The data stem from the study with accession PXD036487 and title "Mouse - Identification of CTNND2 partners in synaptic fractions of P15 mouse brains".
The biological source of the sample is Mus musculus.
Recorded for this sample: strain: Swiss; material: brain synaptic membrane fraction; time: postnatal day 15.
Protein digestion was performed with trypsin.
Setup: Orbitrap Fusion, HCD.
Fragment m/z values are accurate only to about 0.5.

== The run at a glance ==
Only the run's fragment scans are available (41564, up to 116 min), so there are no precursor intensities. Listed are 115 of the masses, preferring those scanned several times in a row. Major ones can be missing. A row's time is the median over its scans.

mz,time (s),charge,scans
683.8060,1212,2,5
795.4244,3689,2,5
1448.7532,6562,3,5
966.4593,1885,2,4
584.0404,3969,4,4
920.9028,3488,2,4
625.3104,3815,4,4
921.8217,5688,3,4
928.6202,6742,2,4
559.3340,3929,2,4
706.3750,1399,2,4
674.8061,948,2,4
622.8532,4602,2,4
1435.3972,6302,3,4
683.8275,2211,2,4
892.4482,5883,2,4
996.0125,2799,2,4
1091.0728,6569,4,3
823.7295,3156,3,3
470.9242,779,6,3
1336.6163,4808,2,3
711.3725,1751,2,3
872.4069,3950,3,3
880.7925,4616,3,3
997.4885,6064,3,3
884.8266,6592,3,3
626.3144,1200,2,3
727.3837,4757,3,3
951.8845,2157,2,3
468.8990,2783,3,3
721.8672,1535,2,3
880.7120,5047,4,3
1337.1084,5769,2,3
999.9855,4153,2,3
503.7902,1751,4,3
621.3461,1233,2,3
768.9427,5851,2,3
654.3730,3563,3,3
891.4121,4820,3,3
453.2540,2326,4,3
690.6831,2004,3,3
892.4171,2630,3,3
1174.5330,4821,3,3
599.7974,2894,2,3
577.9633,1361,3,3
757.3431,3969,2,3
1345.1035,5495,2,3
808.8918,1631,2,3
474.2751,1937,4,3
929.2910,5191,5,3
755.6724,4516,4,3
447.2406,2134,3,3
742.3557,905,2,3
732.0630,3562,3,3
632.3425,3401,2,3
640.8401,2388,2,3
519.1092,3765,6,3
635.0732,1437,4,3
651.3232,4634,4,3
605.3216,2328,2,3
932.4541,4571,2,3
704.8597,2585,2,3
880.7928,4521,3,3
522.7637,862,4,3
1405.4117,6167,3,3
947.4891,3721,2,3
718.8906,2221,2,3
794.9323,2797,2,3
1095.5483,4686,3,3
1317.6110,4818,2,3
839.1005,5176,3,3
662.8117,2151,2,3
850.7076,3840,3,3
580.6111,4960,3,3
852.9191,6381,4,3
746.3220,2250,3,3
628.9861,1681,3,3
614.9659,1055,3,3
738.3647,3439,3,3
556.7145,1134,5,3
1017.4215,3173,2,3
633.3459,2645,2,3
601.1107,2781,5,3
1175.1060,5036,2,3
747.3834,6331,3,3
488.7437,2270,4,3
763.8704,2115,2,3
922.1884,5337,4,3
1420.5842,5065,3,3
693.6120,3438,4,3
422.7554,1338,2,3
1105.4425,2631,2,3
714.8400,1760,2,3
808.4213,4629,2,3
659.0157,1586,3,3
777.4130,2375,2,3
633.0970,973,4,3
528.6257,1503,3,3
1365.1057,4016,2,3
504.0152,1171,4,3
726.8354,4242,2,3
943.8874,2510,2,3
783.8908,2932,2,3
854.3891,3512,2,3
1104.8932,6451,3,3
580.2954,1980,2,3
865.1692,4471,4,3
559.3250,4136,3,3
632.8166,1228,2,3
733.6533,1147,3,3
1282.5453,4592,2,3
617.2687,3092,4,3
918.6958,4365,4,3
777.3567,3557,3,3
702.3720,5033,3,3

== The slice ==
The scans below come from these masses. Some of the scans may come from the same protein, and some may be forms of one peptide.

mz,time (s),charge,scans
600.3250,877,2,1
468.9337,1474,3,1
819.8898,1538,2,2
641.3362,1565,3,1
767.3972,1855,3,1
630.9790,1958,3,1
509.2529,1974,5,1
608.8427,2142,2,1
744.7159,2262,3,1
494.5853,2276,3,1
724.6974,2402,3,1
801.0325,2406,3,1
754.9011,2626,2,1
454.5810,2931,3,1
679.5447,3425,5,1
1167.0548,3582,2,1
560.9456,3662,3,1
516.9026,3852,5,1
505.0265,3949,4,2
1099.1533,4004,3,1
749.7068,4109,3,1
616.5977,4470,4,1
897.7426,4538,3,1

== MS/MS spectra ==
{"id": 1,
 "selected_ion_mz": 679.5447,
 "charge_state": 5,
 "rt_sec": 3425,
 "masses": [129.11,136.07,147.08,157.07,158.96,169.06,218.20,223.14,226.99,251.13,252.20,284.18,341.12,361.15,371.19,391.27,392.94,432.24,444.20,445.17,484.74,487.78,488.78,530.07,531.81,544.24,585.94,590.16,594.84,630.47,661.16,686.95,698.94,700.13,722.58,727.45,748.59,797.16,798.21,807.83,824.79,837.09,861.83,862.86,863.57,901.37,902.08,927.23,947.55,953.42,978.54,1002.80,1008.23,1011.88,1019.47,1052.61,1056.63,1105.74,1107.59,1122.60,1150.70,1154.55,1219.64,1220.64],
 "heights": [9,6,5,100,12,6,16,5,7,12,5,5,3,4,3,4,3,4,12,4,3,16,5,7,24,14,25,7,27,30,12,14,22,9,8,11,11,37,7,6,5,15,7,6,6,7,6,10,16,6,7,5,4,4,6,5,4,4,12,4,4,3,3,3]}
Peptide call: LRSFSMHDLTAIQGDEPVGHRPYQTLPEAK
Confidence in the match: 99%
Not ruled out: n/a
Protein: Receptor expression-enhancing protein 3 (Reep3, Q99KK1)
Fragment ions: y1-H2O at 129.11 | Imm-Y at 136.07 | y1 at 147.08 | y2 at 218.20 | y4 at 444.20 | y4 M+1 at 445.17 | b8^2 at 487.78 | b9^2 at 544.24 | b10^2 at 594.84 | b11^2 at 630.47 | b12^2 at 686.95 | y12^2 at 698.94 | b6 at 722.58 | y13^2 at 748.59 | y14^2 at 797.16 | b15^2 at 837.09 | y17^2 at 947.55

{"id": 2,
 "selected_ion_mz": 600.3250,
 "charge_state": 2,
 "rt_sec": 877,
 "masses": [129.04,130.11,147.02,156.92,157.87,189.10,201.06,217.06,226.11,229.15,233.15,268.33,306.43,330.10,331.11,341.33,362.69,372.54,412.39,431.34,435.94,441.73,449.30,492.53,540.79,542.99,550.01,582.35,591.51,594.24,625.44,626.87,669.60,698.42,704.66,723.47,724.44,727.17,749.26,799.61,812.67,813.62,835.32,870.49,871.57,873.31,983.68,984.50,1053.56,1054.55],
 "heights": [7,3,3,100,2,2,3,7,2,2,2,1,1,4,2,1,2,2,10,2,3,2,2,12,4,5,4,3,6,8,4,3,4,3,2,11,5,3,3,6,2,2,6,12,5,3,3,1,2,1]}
Peptide call: TDLFYERKK
Confidence in the match: 99%
Not ruled out: n/a
Protein: PHD finger-like domain-containing protein 5A (Phf5a, P83870)
Fragment ions: y1-H2O at 129.04 | y1 at 147.02 | a2 at 189.10 | b2 at 217.06 | b3 at 330.10 | y3 at 431.34 | y6^2 at 435.94 | y7^2 at 492.53 | y8-H2O^2 at 540.79 | y8^2 at 550.01 | prec-H2O^2 at 591.51 | y5 at 723.47 | y5 M+1 at 724.44 | y6 at 870.49 | y6 M+1 at 871.57 | y7 at 983.68 | y7 M+1 at 984.50 | b8 at 1053.56 | b8 M+1 at 1054.55

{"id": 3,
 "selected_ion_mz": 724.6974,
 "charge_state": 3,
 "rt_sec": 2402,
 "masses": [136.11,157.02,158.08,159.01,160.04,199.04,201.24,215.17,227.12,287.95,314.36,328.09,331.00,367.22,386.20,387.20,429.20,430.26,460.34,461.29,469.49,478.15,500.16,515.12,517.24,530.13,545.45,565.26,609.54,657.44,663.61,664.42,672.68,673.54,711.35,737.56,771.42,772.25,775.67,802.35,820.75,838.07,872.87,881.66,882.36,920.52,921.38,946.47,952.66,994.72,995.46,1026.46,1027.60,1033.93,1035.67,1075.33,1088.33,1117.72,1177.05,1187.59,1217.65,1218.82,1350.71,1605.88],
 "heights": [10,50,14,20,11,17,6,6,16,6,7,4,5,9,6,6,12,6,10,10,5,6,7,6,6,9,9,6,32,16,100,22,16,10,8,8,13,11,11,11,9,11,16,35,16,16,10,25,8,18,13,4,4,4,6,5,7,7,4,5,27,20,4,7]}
Peptide call: ALPESAEEQPSLYEKAPQGK
Confidence in the match: 99%
Not ruled out: n/a
Protein: Novel acetylcholine receptor chaperone (Tmem35a, Q9D328)
Fragment ions: Imm-Y at 136.11 | a2 at 157.02 | y4^2 at 215.17 | y4 at 429.20 | y5 at 500.16 | y9^2 at 517.24 | y11^2 at 609.54 | y18^3 at 663.61 | y14^2 at 802.35 | y15^2 at 838.07 | y16^2 at 881.66 | y8 at 920.52 | y8 M+1 at 921.38 | y18^2 at 994.72 | y11 at 1217.65 | y11 M+1 at 1218.82

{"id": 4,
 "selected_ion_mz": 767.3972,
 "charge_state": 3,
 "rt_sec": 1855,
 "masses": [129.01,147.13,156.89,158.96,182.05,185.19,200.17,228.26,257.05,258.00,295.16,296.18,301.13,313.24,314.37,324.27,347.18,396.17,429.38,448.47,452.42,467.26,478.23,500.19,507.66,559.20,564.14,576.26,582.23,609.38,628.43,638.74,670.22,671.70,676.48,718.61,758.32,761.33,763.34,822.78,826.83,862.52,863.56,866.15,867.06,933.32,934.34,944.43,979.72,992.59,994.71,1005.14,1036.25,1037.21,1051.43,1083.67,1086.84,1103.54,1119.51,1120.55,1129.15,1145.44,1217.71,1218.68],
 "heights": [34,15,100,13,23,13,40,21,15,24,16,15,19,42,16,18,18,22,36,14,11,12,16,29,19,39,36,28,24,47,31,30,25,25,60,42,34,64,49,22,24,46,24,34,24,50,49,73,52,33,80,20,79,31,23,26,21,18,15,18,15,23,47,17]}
Compared with scan 3, this peptide measures about 128.10 Da heavier. Recurring here: scan 3's y4, y5, y11, y11^2 and y18^2.
Peptide call: KALPESAEEQPSLYEKAPQGK
Confidence in the match: 99%
Not ruled out: n/a
Protein: Novel acetylcholine receptor chaperone (Tmem35a, Q9D328)
Fragment ions: y1 at 147.13 | b2 at 200.17 | b3-H2O at 295.16 | b3 at 313.24 | y4 at 429.38 | b9^2 at 478.23 | y5 at 500.19 | y15^3 at 559.20 | y11^2 at 609.38 | y6 at 628.43 | y18^2 at 994.71 | y19^2 at 1051.43 | b10 at 1083.67 | y20^2 at 1086.84 | y10 at 1120.55 | y11 at 1217.71 | y11 M+1 at 1218.68

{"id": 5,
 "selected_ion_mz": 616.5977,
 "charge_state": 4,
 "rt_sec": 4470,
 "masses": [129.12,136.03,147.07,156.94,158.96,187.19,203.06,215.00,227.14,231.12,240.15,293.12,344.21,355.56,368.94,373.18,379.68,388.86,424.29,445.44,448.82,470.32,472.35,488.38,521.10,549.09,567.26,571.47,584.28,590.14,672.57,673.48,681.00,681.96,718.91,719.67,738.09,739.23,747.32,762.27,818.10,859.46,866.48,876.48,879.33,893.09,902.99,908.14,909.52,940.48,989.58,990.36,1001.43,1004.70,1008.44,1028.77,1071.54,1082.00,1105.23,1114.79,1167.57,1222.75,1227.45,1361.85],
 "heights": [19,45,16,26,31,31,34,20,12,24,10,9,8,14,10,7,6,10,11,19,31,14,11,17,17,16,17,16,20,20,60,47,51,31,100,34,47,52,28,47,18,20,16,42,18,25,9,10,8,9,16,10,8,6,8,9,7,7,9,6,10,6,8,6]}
Peptide call: KQDVIYELIQTELHHVRTLK
Confidence in the match: 99%
Not ruled out: n/a
Protein: Rho guanine nucleotide exchange factor 2 (Arhgef2, Q60875)
Fragment ions: b2^2 or y1-H2O at 129.12 | Imm-Y at 136.03 | y1 at 147.07 | b2-NH3 at 240.15 | b5 at 584.28 | y11-H2O^2 at 672.57 | y11^2 at 681.00 | y12^2 at 738.09 | b6 at 747.32 | b7-NH3 or y14^2 at 859.46 | b7 at 876.48 | y15^2 at 940.48 | b8 at 989.58 | y9-H2O at 1114.79 | y11 at 1361.85

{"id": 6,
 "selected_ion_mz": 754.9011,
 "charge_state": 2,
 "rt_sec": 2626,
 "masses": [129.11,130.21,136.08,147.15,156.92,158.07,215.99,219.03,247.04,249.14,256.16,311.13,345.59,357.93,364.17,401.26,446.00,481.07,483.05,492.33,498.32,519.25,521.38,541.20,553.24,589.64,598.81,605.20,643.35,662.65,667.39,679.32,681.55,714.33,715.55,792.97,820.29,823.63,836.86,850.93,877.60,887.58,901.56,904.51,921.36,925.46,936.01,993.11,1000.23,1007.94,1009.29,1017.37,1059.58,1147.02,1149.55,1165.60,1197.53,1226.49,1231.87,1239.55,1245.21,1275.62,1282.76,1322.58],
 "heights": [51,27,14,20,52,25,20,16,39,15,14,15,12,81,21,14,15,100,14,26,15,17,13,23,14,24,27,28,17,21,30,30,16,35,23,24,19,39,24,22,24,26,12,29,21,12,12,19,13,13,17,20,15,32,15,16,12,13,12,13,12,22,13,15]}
Peptide call: LRSESIAFIEESK
Confidence in the match: 99%
Not ruled out: n/a
Protein: Nitric oxide synthase 1 (Nos1, Q9Z0J4)
Fragment ions: y1-H2O at 129.11 | y1 at 147.15 | y4 at 492.33 | y5 at 605.20 | y7 at 823.63 | b8-NH3 at 887.58 | b8 at 904.51 | y11 at 1239.55 | b11 at 1275.62

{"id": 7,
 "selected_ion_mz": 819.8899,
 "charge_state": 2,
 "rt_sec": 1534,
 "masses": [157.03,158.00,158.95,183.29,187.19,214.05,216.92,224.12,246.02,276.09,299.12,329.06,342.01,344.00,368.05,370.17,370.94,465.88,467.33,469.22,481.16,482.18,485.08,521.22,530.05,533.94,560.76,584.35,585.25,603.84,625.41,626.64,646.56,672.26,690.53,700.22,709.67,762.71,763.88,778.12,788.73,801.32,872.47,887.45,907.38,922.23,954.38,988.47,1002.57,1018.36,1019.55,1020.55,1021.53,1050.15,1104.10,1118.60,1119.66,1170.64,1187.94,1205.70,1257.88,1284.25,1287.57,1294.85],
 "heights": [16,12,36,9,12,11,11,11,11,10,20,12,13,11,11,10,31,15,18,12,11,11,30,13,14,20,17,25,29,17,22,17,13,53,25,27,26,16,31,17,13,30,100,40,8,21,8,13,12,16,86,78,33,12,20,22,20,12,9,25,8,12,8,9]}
Peptide call: DSGSSSVFAESPGGKAR
Confidence in the match: 99%
Not ruled out: n/a
Protein: SRC kinase signaling inhibitor 1 (Srcin1, Q9QWI6)
Fragment ions: y1-H2O at 157.03 | y2 at 246.02 | b4-H2O at 329.06 | b6 at 521.22 | y6 at 585.25 | y7 at 672.26 | y14^2 at 690.53 | y16^2 at 762.71 | y8 at 801.32 | y9 at 872.47 | y10-NH3 at 1002.57 | y10 at 1019.55 | y11 at 1118.60 | y11 M+1 at 1119.66 | y12 at 1205.70

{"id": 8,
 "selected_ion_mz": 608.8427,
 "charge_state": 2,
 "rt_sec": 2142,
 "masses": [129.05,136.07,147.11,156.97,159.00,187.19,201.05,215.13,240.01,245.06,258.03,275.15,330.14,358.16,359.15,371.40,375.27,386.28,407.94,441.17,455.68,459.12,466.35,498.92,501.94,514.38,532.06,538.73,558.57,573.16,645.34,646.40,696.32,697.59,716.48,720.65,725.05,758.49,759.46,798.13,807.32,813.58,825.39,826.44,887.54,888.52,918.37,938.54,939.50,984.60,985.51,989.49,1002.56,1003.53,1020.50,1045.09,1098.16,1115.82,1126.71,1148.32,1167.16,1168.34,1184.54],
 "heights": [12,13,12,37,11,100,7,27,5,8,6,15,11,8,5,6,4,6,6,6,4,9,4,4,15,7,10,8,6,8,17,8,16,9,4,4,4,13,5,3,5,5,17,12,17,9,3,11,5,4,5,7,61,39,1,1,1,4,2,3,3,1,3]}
Peptide call: TLDEILQEKK
Confidence in the match: 99%
Not ruled out: n/a
Protein: Cyclin-dependent kinase 11B (Cdk11b, P24788)
Fragment ions: y1-H2O at 129.05 | y1 at 147.11 | a2 at 187.19 | b2 at 215.13 | y2 at 275.15 | b3 at 330.14 | y3-H2O at 386.28 | b4-H2O at 441.17 | b4 at 459.12 | y8^2 at 501.94 | y4-H2O at 514.38 | y5 at 645.34 | y5 M+1 at 646.40 | y6 at 758.49 | y6 M+1 at 759.46 | y7 at 887.54 | y7 M+1 at 888.52 | y8-H2O at 984.60 | y8-NH3 at 985.51 | y8 at 1002.56 | y8 M+1 at 1003.53

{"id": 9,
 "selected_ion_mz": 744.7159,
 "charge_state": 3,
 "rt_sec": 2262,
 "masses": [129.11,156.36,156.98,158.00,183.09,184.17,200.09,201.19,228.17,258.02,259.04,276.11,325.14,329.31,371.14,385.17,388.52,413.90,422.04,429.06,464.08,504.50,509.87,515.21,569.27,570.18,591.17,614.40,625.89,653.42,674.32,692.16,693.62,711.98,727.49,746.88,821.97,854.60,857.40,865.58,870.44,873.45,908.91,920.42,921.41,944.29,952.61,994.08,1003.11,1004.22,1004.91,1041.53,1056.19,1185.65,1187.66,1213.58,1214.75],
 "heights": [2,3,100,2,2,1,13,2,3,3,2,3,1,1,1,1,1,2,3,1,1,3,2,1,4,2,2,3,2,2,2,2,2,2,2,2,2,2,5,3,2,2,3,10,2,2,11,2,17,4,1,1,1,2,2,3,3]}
Peptide call: NLTSSSLNDISDKPEKDQLK
Confidence in the match: 90%
Not ruled out: n/a
Protein: Electrogenic sodium bicarbonate cotransporter 1 (Slc4a4, O88343)
Fragment ions: y1-H2O at 129.11 | a2 at 200.09 | b2 at 228.17 | y5-NH3 at 614.40 | y14^2 at 821.97 | y7 at 857.40 | y16^2 at 908.91 | y17^2 at 952.61 | y18^2 at 1003.11

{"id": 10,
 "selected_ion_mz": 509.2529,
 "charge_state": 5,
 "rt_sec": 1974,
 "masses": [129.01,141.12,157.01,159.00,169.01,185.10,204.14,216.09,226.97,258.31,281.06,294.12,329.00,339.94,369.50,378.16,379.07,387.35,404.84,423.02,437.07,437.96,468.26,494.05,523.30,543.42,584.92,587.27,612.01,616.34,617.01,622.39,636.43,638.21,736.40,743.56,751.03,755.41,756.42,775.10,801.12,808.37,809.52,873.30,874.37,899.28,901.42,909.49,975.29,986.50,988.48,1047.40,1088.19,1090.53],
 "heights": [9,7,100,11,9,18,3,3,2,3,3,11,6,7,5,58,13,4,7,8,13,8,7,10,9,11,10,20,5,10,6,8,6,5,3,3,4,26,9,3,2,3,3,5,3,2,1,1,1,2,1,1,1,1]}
Peptide call: VLHEAEGHIVTCETNTGEVYRGK
Confidence in the match: 99%
Not ruled out: n/a
Protein: Small nuclear ribonucleoprotein Sm D3 (Snrpd3, P62320)
Fragment ions: y1-H2O at 129.01 | a2 at 185.10 | y2 at 204.14 | y7^2 at 404.84 | b8^2 at 437.07 | b9^2 at 494.05 | y4 at 523.30 | b10^2 at 543.42 | b11-H2O^2 at 584.92 | y5 at 622.39 | b12-H2O^2 at 636.43 | b7 at 736.40 | b8 at 873.30 | b8 M+1 at 874.37 | y8 at 909.49 | b9 at 986.50

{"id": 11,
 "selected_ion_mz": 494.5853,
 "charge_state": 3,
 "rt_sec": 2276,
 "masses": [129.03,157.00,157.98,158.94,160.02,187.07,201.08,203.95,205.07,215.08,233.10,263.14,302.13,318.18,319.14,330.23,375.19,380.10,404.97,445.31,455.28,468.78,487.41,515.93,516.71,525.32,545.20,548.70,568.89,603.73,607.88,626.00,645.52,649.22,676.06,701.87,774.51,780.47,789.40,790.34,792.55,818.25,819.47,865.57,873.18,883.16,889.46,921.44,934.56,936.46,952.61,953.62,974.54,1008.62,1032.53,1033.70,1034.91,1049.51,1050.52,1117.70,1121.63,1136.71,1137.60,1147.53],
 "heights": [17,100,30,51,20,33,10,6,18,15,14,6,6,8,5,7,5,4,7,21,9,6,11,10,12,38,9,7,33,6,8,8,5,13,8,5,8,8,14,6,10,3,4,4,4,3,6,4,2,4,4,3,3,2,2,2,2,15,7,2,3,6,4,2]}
Peptide call: MTLSPSYRLDNGK
Confidence in the match: 99%
Not ruled out: n/a
Protein: Pseudouridylate synthase RPUSD4, mitochondrial (Rpusd4, Q9CWX4)
Fragment ions: y1-H2O at 129.03 | y2-NH3 at 187.07 | y2 at 203.95 | a2 at 205.07 | b2-H2O at 215.08 | b2 at 233.10 | y3 or a3 at 318.18 | b8^2 at 468.78 | y9^2 or b9^2 at 525.32 | y10^2 at 568.89 | y12^2 at 676.06 | b7 at 780.47 | y7 at 865.57 | b8 at 936.46 | y8 at 952.61 | y9 or b9 at 1049.51 | y10 at 1136.71 | y10 M+1 at 1137.60 | b10-NH3 at 1147.53

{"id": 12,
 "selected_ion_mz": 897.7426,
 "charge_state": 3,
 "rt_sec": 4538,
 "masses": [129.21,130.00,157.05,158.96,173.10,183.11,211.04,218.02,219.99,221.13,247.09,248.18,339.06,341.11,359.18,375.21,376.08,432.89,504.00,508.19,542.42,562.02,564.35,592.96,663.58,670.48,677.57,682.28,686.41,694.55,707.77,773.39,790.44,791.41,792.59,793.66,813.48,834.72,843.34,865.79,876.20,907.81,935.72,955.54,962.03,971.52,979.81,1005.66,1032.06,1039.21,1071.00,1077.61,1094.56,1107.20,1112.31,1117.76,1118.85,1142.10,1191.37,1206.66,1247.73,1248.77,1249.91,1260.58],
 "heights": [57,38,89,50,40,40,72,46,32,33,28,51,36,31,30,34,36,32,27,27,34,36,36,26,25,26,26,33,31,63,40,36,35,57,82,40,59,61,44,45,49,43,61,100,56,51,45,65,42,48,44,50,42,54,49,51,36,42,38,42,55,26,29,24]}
Peptide call: no confident match

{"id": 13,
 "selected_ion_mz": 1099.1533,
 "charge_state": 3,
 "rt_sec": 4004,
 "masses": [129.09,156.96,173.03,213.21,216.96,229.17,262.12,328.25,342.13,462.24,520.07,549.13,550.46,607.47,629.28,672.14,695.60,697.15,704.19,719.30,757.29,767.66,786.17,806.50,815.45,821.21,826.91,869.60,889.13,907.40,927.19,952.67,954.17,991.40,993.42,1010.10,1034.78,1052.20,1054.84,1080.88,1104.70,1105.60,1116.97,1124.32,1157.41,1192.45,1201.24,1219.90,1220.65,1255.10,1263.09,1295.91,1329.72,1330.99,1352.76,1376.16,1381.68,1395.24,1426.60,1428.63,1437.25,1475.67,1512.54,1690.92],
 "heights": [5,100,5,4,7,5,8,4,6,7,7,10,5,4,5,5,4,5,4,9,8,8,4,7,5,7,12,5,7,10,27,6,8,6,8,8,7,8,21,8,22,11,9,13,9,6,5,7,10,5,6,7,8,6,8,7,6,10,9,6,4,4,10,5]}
Peptide call: LMYDNTSEVTGKEDSIMEEESTSAVSEASR
Confidence in the match: 90%
Not ruled out: n/a
Protein: E3 ubiquitin-protein ligase UBR1 (Ubr1, O70481)
Fragment ions: y1-H2O at 156.96 | a2 at 216.96 | y2 at 262.12 | y4 at 462.24 | y5 at 549.13 | y7 at 719.30 | b15-H2O^2 at 826.91 | y9 at 907.40 | b8 at 954.17 | y14 at 1512.54

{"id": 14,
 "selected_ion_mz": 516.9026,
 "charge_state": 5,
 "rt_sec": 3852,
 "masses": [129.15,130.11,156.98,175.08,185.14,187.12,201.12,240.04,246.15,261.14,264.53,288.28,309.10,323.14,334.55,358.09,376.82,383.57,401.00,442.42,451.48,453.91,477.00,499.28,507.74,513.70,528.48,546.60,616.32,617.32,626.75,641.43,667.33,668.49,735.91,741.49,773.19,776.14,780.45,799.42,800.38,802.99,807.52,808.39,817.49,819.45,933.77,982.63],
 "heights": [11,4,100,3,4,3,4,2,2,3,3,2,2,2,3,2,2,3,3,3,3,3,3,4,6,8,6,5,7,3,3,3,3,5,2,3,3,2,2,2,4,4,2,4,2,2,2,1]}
Peptide call: KEVFRPLKPAGEVDLTALAKELR
Confidence in the match: 90%
Not ruled out: n/a
Protein: non-specific serine/threonine protein kinase (mKIAA0687, Q6ZQ68)
Fragment ions: b2^2 at 129.15 | y1-H2O at 156.98 | y1 at 175.08 | b2-H2O at 240.04 | y2 at 288.28 | prec-H2O^5 at 513.70 | y5 at 616.32 | y5 M+1 at 617.32 | y7 at 800.38

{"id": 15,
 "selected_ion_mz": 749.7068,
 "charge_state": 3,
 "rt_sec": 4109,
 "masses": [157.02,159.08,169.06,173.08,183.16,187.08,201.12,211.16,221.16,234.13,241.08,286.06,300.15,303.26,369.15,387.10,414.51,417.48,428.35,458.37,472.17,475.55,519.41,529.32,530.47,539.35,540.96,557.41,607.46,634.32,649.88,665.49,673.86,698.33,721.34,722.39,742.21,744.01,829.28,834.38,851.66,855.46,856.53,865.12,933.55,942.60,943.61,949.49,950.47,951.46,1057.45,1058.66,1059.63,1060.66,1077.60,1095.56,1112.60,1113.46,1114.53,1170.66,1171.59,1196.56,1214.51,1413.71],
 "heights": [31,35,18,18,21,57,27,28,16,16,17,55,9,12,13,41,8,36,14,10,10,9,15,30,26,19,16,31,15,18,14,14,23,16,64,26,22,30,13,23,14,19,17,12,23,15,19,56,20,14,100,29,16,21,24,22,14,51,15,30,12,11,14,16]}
Peptide call: VEERDLLSDLQDISDSERK
Confidence in the match: 99%
Not ruled out: n/a
Protein: Cyclin-dependent kinase 11B (Cdk11b, P24788)
Fragment ions: a2 at 201.12 | b2-H2O at 211.16 | y2 at 303.26 | b7^2 at 428.35 | y4 at 519.41 | b9^2 at 529.32 | y9^2 at 539.35 | y5 at 634.32 | b11^2 at 649.88 | y17^3 at 673.86 | b12-H2O^2 at 698.33 | y6 at 721.34 | y6 M+1 at 722.39 | b6 at 742.21 | prec-H2O^3 at 744.01 | y7 at 834.38 | b7 at 855.46 | b15^2 at 865.12 | b8 at 942.60 | y8 at 949.49 | y8 M+1 at 950.47 | b9 at 1057.45 | y9 at 1077.60 | b10 at 1170.66 | b10 M+1 at 1171.59 | b12 at 1413.71

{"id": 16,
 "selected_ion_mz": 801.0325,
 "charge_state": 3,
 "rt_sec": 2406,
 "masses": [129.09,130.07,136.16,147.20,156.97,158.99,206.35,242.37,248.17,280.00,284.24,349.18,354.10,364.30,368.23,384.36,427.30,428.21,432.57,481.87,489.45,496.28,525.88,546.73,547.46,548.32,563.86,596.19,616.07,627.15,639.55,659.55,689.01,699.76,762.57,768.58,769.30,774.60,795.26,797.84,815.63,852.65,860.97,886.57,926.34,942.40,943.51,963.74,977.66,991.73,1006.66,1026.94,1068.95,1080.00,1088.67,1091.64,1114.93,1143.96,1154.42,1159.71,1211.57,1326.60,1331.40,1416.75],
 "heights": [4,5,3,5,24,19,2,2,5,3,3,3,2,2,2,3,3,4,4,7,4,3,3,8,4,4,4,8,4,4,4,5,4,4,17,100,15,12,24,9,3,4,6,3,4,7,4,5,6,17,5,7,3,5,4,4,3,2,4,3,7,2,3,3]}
Peptide call: RYT(+79.97)MSRSLDGEVGTGQYATTK
Confidence in the match: 50%
Not ruled out: RYTMS(+79.97)RSLDGEVGTGQYATTK, 25%; RYTMSRS(+79.97)LDGEVGTGQYATTK, 20%
The doubt is over which residue is modified.
Protein: Isoform 8 of Band 4.1-like protein 3 (Epb41l3, Q9WV92-8) (or a close relative)
Fragment ions for the first candidate: Imm-Y at 136.16 | y1 at 147.20 | y2 at 248.17 | y3 at 349.18 | b7^2 at 481.87 | b8-H3PO4^2 at 489.45 | b9-H3PO4^2 at 546.73 | prec-H2O^3 at 795.26 | b16-H3PO4^2 at 860.97 | b8-H3PO4 at 977.66 | b17^2 at 991.73 | b18^2 at 1026.94 | y12 at 1211.57 | y13 at 1326.60

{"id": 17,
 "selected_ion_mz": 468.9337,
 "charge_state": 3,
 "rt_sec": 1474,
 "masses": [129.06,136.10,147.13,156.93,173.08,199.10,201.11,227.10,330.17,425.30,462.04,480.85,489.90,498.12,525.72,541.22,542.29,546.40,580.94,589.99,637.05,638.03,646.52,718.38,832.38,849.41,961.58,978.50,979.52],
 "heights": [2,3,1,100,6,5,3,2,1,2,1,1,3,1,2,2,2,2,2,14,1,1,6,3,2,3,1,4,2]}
Peptide call: ILSLEMASRKEK
Confidence in the match: 99%
Not ruled out: n/a
Protein: Small ribosomal subunit protein uS15m (Mrps15, Q9DC71)
Fragment ions: y1-H2O at 129.06 | a2 at 199.10 | b2 at 227.10 | y8^2 at 489.90 | y10^2 at 589.99 | y11^2 at 646.52 | y6 at 718.38 | y7 at 849.41 | y8 at 978.50 | y8 M+1 at 979.52

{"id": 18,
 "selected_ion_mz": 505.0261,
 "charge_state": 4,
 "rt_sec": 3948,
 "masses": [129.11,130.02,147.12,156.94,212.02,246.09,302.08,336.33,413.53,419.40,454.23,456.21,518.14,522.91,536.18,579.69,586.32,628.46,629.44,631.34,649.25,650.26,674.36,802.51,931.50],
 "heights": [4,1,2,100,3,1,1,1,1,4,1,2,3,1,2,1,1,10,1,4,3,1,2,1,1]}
Peptide call: EYKDIIPNIEKVDDVVK
Confidence in the match: 99%
Not ruled out: n/a
Protein: Small ribosomal subunit protein uS15m (Mrps15, Q9DC71)
Fragment ions: y1-H2O at 129.11 | y1 at 147.12 | y11^3 at 419.40 | b4-H2O at 518.14 | b4 at 536.18 | y11^2 at 628.46 | b5-H2O at 631.34 | b5 at 649.25 | b5 M+1 at 650.26 | y6 at 674.36 | y8 at 931.50

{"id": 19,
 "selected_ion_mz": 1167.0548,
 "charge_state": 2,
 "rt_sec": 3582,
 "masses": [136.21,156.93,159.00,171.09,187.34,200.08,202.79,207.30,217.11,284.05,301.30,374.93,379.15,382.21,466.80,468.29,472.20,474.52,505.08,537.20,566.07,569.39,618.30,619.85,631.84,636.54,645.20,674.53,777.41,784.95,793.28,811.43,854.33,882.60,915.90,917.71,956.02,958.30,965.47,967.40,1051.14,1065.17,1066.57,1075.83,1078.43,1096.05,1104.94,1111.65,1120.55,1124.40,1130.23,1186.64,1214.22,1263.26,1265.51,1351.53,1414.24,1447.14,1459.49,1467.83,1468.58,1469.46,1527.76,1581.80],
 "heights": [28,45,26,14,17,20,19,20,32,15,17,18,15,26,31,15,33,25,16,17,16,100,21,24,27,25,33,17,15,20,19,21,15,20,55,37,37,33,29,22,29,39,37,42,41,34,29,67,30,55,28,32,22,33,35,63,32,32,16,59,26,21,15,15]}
Peptide call: AQTFPSYAPEQSEEAQPPLSR
Confidence in the match: 90%
Not ruled out: n/a
Protein: Docking protein 6 (Dok6, Q2MHE5)
Fragment ions: Imm-Y at 136.21 | b2 at 200.08 | b3-NH3 at 284.05 | b3 at 301.30 | y4 at 472.20 | y5 at 569.39 | b7-H2O at 777.41 | y13 at 1467.83

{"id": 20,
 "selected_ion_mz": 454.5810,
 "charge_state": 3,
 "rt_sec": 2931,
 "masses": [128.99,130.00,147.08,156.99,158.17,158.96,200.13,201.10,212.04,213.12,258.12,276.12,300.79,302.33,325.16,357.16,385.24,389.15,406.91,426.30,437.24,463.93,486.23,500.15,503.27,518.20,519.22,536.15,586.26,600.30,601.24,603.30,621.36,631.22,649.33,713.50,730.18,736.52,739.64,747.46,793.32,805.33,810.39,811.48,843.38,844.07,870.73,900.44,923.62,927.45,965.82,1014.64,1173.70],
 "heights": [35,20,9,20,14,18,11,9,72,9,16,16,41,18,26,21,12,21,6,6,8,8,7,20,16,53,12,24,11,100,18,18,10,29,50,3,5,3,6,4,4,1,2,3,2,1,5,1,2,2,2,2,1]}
Relative to scan 18, the neutral mass is about 655.35 Da lighter. The peaks in common include that scan's b4, b5 and y1. Moved by the same mass, divided by the ion's charge: that scan's y8 to 276.12 (y2 here), y11^2 to 300.79 (y5^2 here).
Peptide call: EYKDIIPNIEK
Confidence in the match: 99%
Not ruled out: n/a
Protein: Small ribosomal subunit protein uS15m (Mrps15, Q9DC71)
Fragment ions: y1-H2O at 128.99 | y1 at 147.08 | y2-H2O at 258.12 | y2 at 276.12 | y5^2 at 300.79 | b5^2 at 325.16 | y6^2 at 357.16 | y3 at 389.15 | y4-NH3 at 486.23 | y4 at 503.27 | b4-H2O at 518.20 | b4 at 536.15 | y5 at 600.30 | y5 M+1 at 601.24 | b5-H2O at 631.22 | b5 at 649.33 | y6 at 713.50

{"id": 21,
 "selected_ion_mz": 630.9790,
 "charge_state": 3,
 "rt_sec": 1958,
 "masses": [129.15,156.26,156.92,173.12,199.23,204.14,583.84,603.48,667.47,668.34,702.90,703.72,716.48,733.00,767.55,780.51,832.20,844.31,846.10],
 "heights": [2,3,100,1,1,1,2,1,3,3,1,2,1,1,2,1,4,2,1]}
Peptide call: AEMKDTGIQVDRDLDGK
Confidence in the match: 90%
Not ruled out: n/a
Protein: Nitric oxide synthase 1 (Nos1, Q9Z0J4)
Fragment ions: b8 at 846.10

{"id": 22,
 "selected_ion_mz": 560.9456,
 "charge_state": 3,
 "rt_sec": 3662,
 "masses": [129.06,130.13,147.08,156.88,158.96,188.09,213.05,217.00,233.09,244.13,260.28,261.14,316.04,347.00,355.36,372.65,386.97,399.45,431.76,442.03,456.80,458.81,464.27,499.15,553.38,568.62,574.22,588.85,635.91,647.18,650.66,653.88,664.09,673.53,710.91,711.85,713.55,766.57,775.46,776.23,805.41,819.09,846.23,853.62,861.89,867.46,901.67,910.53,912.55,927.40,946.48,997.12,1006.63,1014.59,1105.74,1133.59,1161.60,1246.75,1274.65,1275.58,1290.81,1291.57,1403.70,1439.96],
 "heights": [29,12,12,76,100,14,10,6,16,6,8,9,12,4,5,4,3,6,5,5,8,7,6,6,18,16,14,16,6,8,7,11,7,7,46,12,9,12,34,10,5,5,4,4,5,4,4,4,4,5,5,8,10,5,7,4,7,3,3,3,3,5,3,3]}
Peptide call: MEDEAVLDRGASFLK
Confidence in the match: 99%
Not ruled out: n/a
Protein: Electrogenic sodium bicarbonate cotransporter 1 (Slc4a4, O88343)
Fragment ions: y1-H2O at 129.06 | y1 at 147.08 | a2 at 233.09 | y2 at 260.28 | b2 at 261.14 | y10^2 at 553.38 | y11^2 at 588.85 | y13^2 at 710.91 | y14-H2O^2 at 766.57 | y14^2 at 775.46 | y9 at 1006.63 | y10 at 1105.74 | b12 at 1274.65 | b12 M+1 at 1275.58

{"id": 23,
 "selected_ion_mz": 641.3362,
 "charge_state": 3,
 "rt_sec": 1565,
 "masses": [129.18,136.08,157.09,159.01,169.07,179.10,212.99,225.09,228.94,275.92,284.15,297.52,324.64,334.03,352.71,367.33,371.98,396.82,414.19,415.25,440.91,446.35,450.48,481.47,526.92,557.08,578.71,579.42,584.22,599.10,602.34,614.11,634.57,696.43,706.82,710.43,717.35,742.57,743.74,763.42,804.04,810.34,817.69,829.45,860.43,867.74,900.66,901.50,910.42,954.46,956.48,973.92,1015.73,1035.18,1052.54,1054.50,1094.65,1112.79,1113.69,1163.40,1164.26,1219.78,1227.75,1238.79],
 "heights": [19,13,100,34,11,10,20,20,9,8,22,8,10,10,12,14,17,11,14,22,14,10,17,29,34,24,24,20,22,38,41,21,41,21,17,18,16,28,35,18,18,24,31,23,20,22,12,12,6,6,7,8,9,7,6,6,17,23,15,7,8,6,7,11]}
Peptide call: SHSSPSLNPDASPVTAKVK
Confidence in the match: 90%
Not ruled out: n/a
Protein: PH and SEC7 domain-containing protein 3 (Psd3, Q2PFD7)
Fragment ions: y1-H2O at 129.18 | b2 at 225.09 | a3 at 284.15 | y7^2 or y11^3 at 371.98 | y8^2 at 415.25 | y11^2 at 557.08 | y12^2 at 614.11 | b7 at 696.43 | y7 at 742.57 | b8 at 810.34 | y8 at 829.45 | y9 at 900.66 | y10 at 1015.73 | y11 at 1112.79 | y11 M+1 at 1113.69 | b12-NH3 at 1163.40

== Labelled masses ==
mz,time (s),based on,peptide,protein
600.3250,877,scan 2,TDLFYERKK,Phf5a
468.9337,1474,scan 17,ILSLEMASRKEK,Mrps15
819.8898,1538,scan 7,DSGSSSVFAESPGGKAR,Srcin1
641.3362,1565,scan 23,SHSSPSLNPDASPVTAKVK,Psd3
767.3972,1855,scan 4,KALPESAEEQPSLYEKAPQGK,Tmem35a
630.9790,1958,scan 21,AEMKDTGIQVDRDLDGK,Nos1
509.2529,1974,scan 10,VLHEAEGHIVTCETNTGEVYRGK,Snrpd3
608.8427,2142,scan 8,TLDEILQEKK,Cdk11b
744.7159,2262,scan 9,NLTSSSLNDISDKPEKDQLK,Slc4a4
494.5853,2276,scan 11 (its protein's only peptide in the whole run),MTLSPSYRLDNGK,Rpusd4 (rests on one peptide)
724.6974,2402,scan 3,ALPESAEEQPSLYEKAPQGK,Tmem35a
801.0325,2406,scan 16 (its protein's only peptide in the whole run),RYT(+79.97)MSRSLDGEVGTGQYATTK (site uncertain),Epb41l3 (or a close relative) (rests on one peptide)
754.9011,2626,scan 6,LRSESIAFIEESK,Nos1
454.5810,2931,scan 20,EYKDIIPNIEK,Mrps15
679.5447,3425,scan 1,LRSFSMHDLTAIQGDEPVGHRPYQTLPEAK,Reep3
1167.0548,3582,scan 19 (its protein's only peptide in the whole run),AQTFPSYAPEQSEEAQPPLSR,Dok6 (rests on one peptide)
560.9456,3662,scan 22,MEDEAVLDRGASFLK,Slc4a4
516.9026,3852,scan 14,KEVFRPLKPAGEVDLTALAKELR,non-specific serine/threonine protein kinase (Q6ZQ68)
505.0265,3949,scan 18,EYKDIIPNIEKVDDVVK,Mrps15
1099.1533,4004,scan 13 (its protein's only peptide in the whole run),LMYDNTSEVTGKEDSIMEEESTSAVSEASR,Ubr1 (rests on one peptide)
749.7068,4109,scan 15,VEERDLLSDLQDISDSERK,Cdk11b
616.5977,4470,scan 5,KQDVIYELIQTELHHVRTLK,Arhgef2
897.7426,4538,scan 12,no label,-

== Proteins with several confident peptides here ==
- Scans 3 and 4: 2 peptides of Novel acetylcholine receptor chaperone (Tmem35a, Q9D328). These scans cover residues 143-163 of its 167 residues.
- Scans 6 and 21: 2 peptides of Nitric oxide synthase 1 (Nos1, Q9Z0J4). These scans cover residues 226-242 and 1408-1420 of its 1429 residues.
- Scans 8 and 15: 2 peptides of Cyclin-dependent kinase 11B (Cdk11b, P24788). These scans cover residues 12-21 and 257-275 of its 784 residues.
- Scans 9 and 22: 2 peptides of Electrogenic sodium bicarbonate cotransporter 1 (Slc4a4, O88343). These scans cover residues 1-15 and 252-271 of its 1079 residues.
- Scans 17, 18 and 20: 3 peptides of Small ribosomal subunit protein uS15m (Mrps15, Q9DC71). These scans cover residues 75-91 and 93-104 of its 258 residues.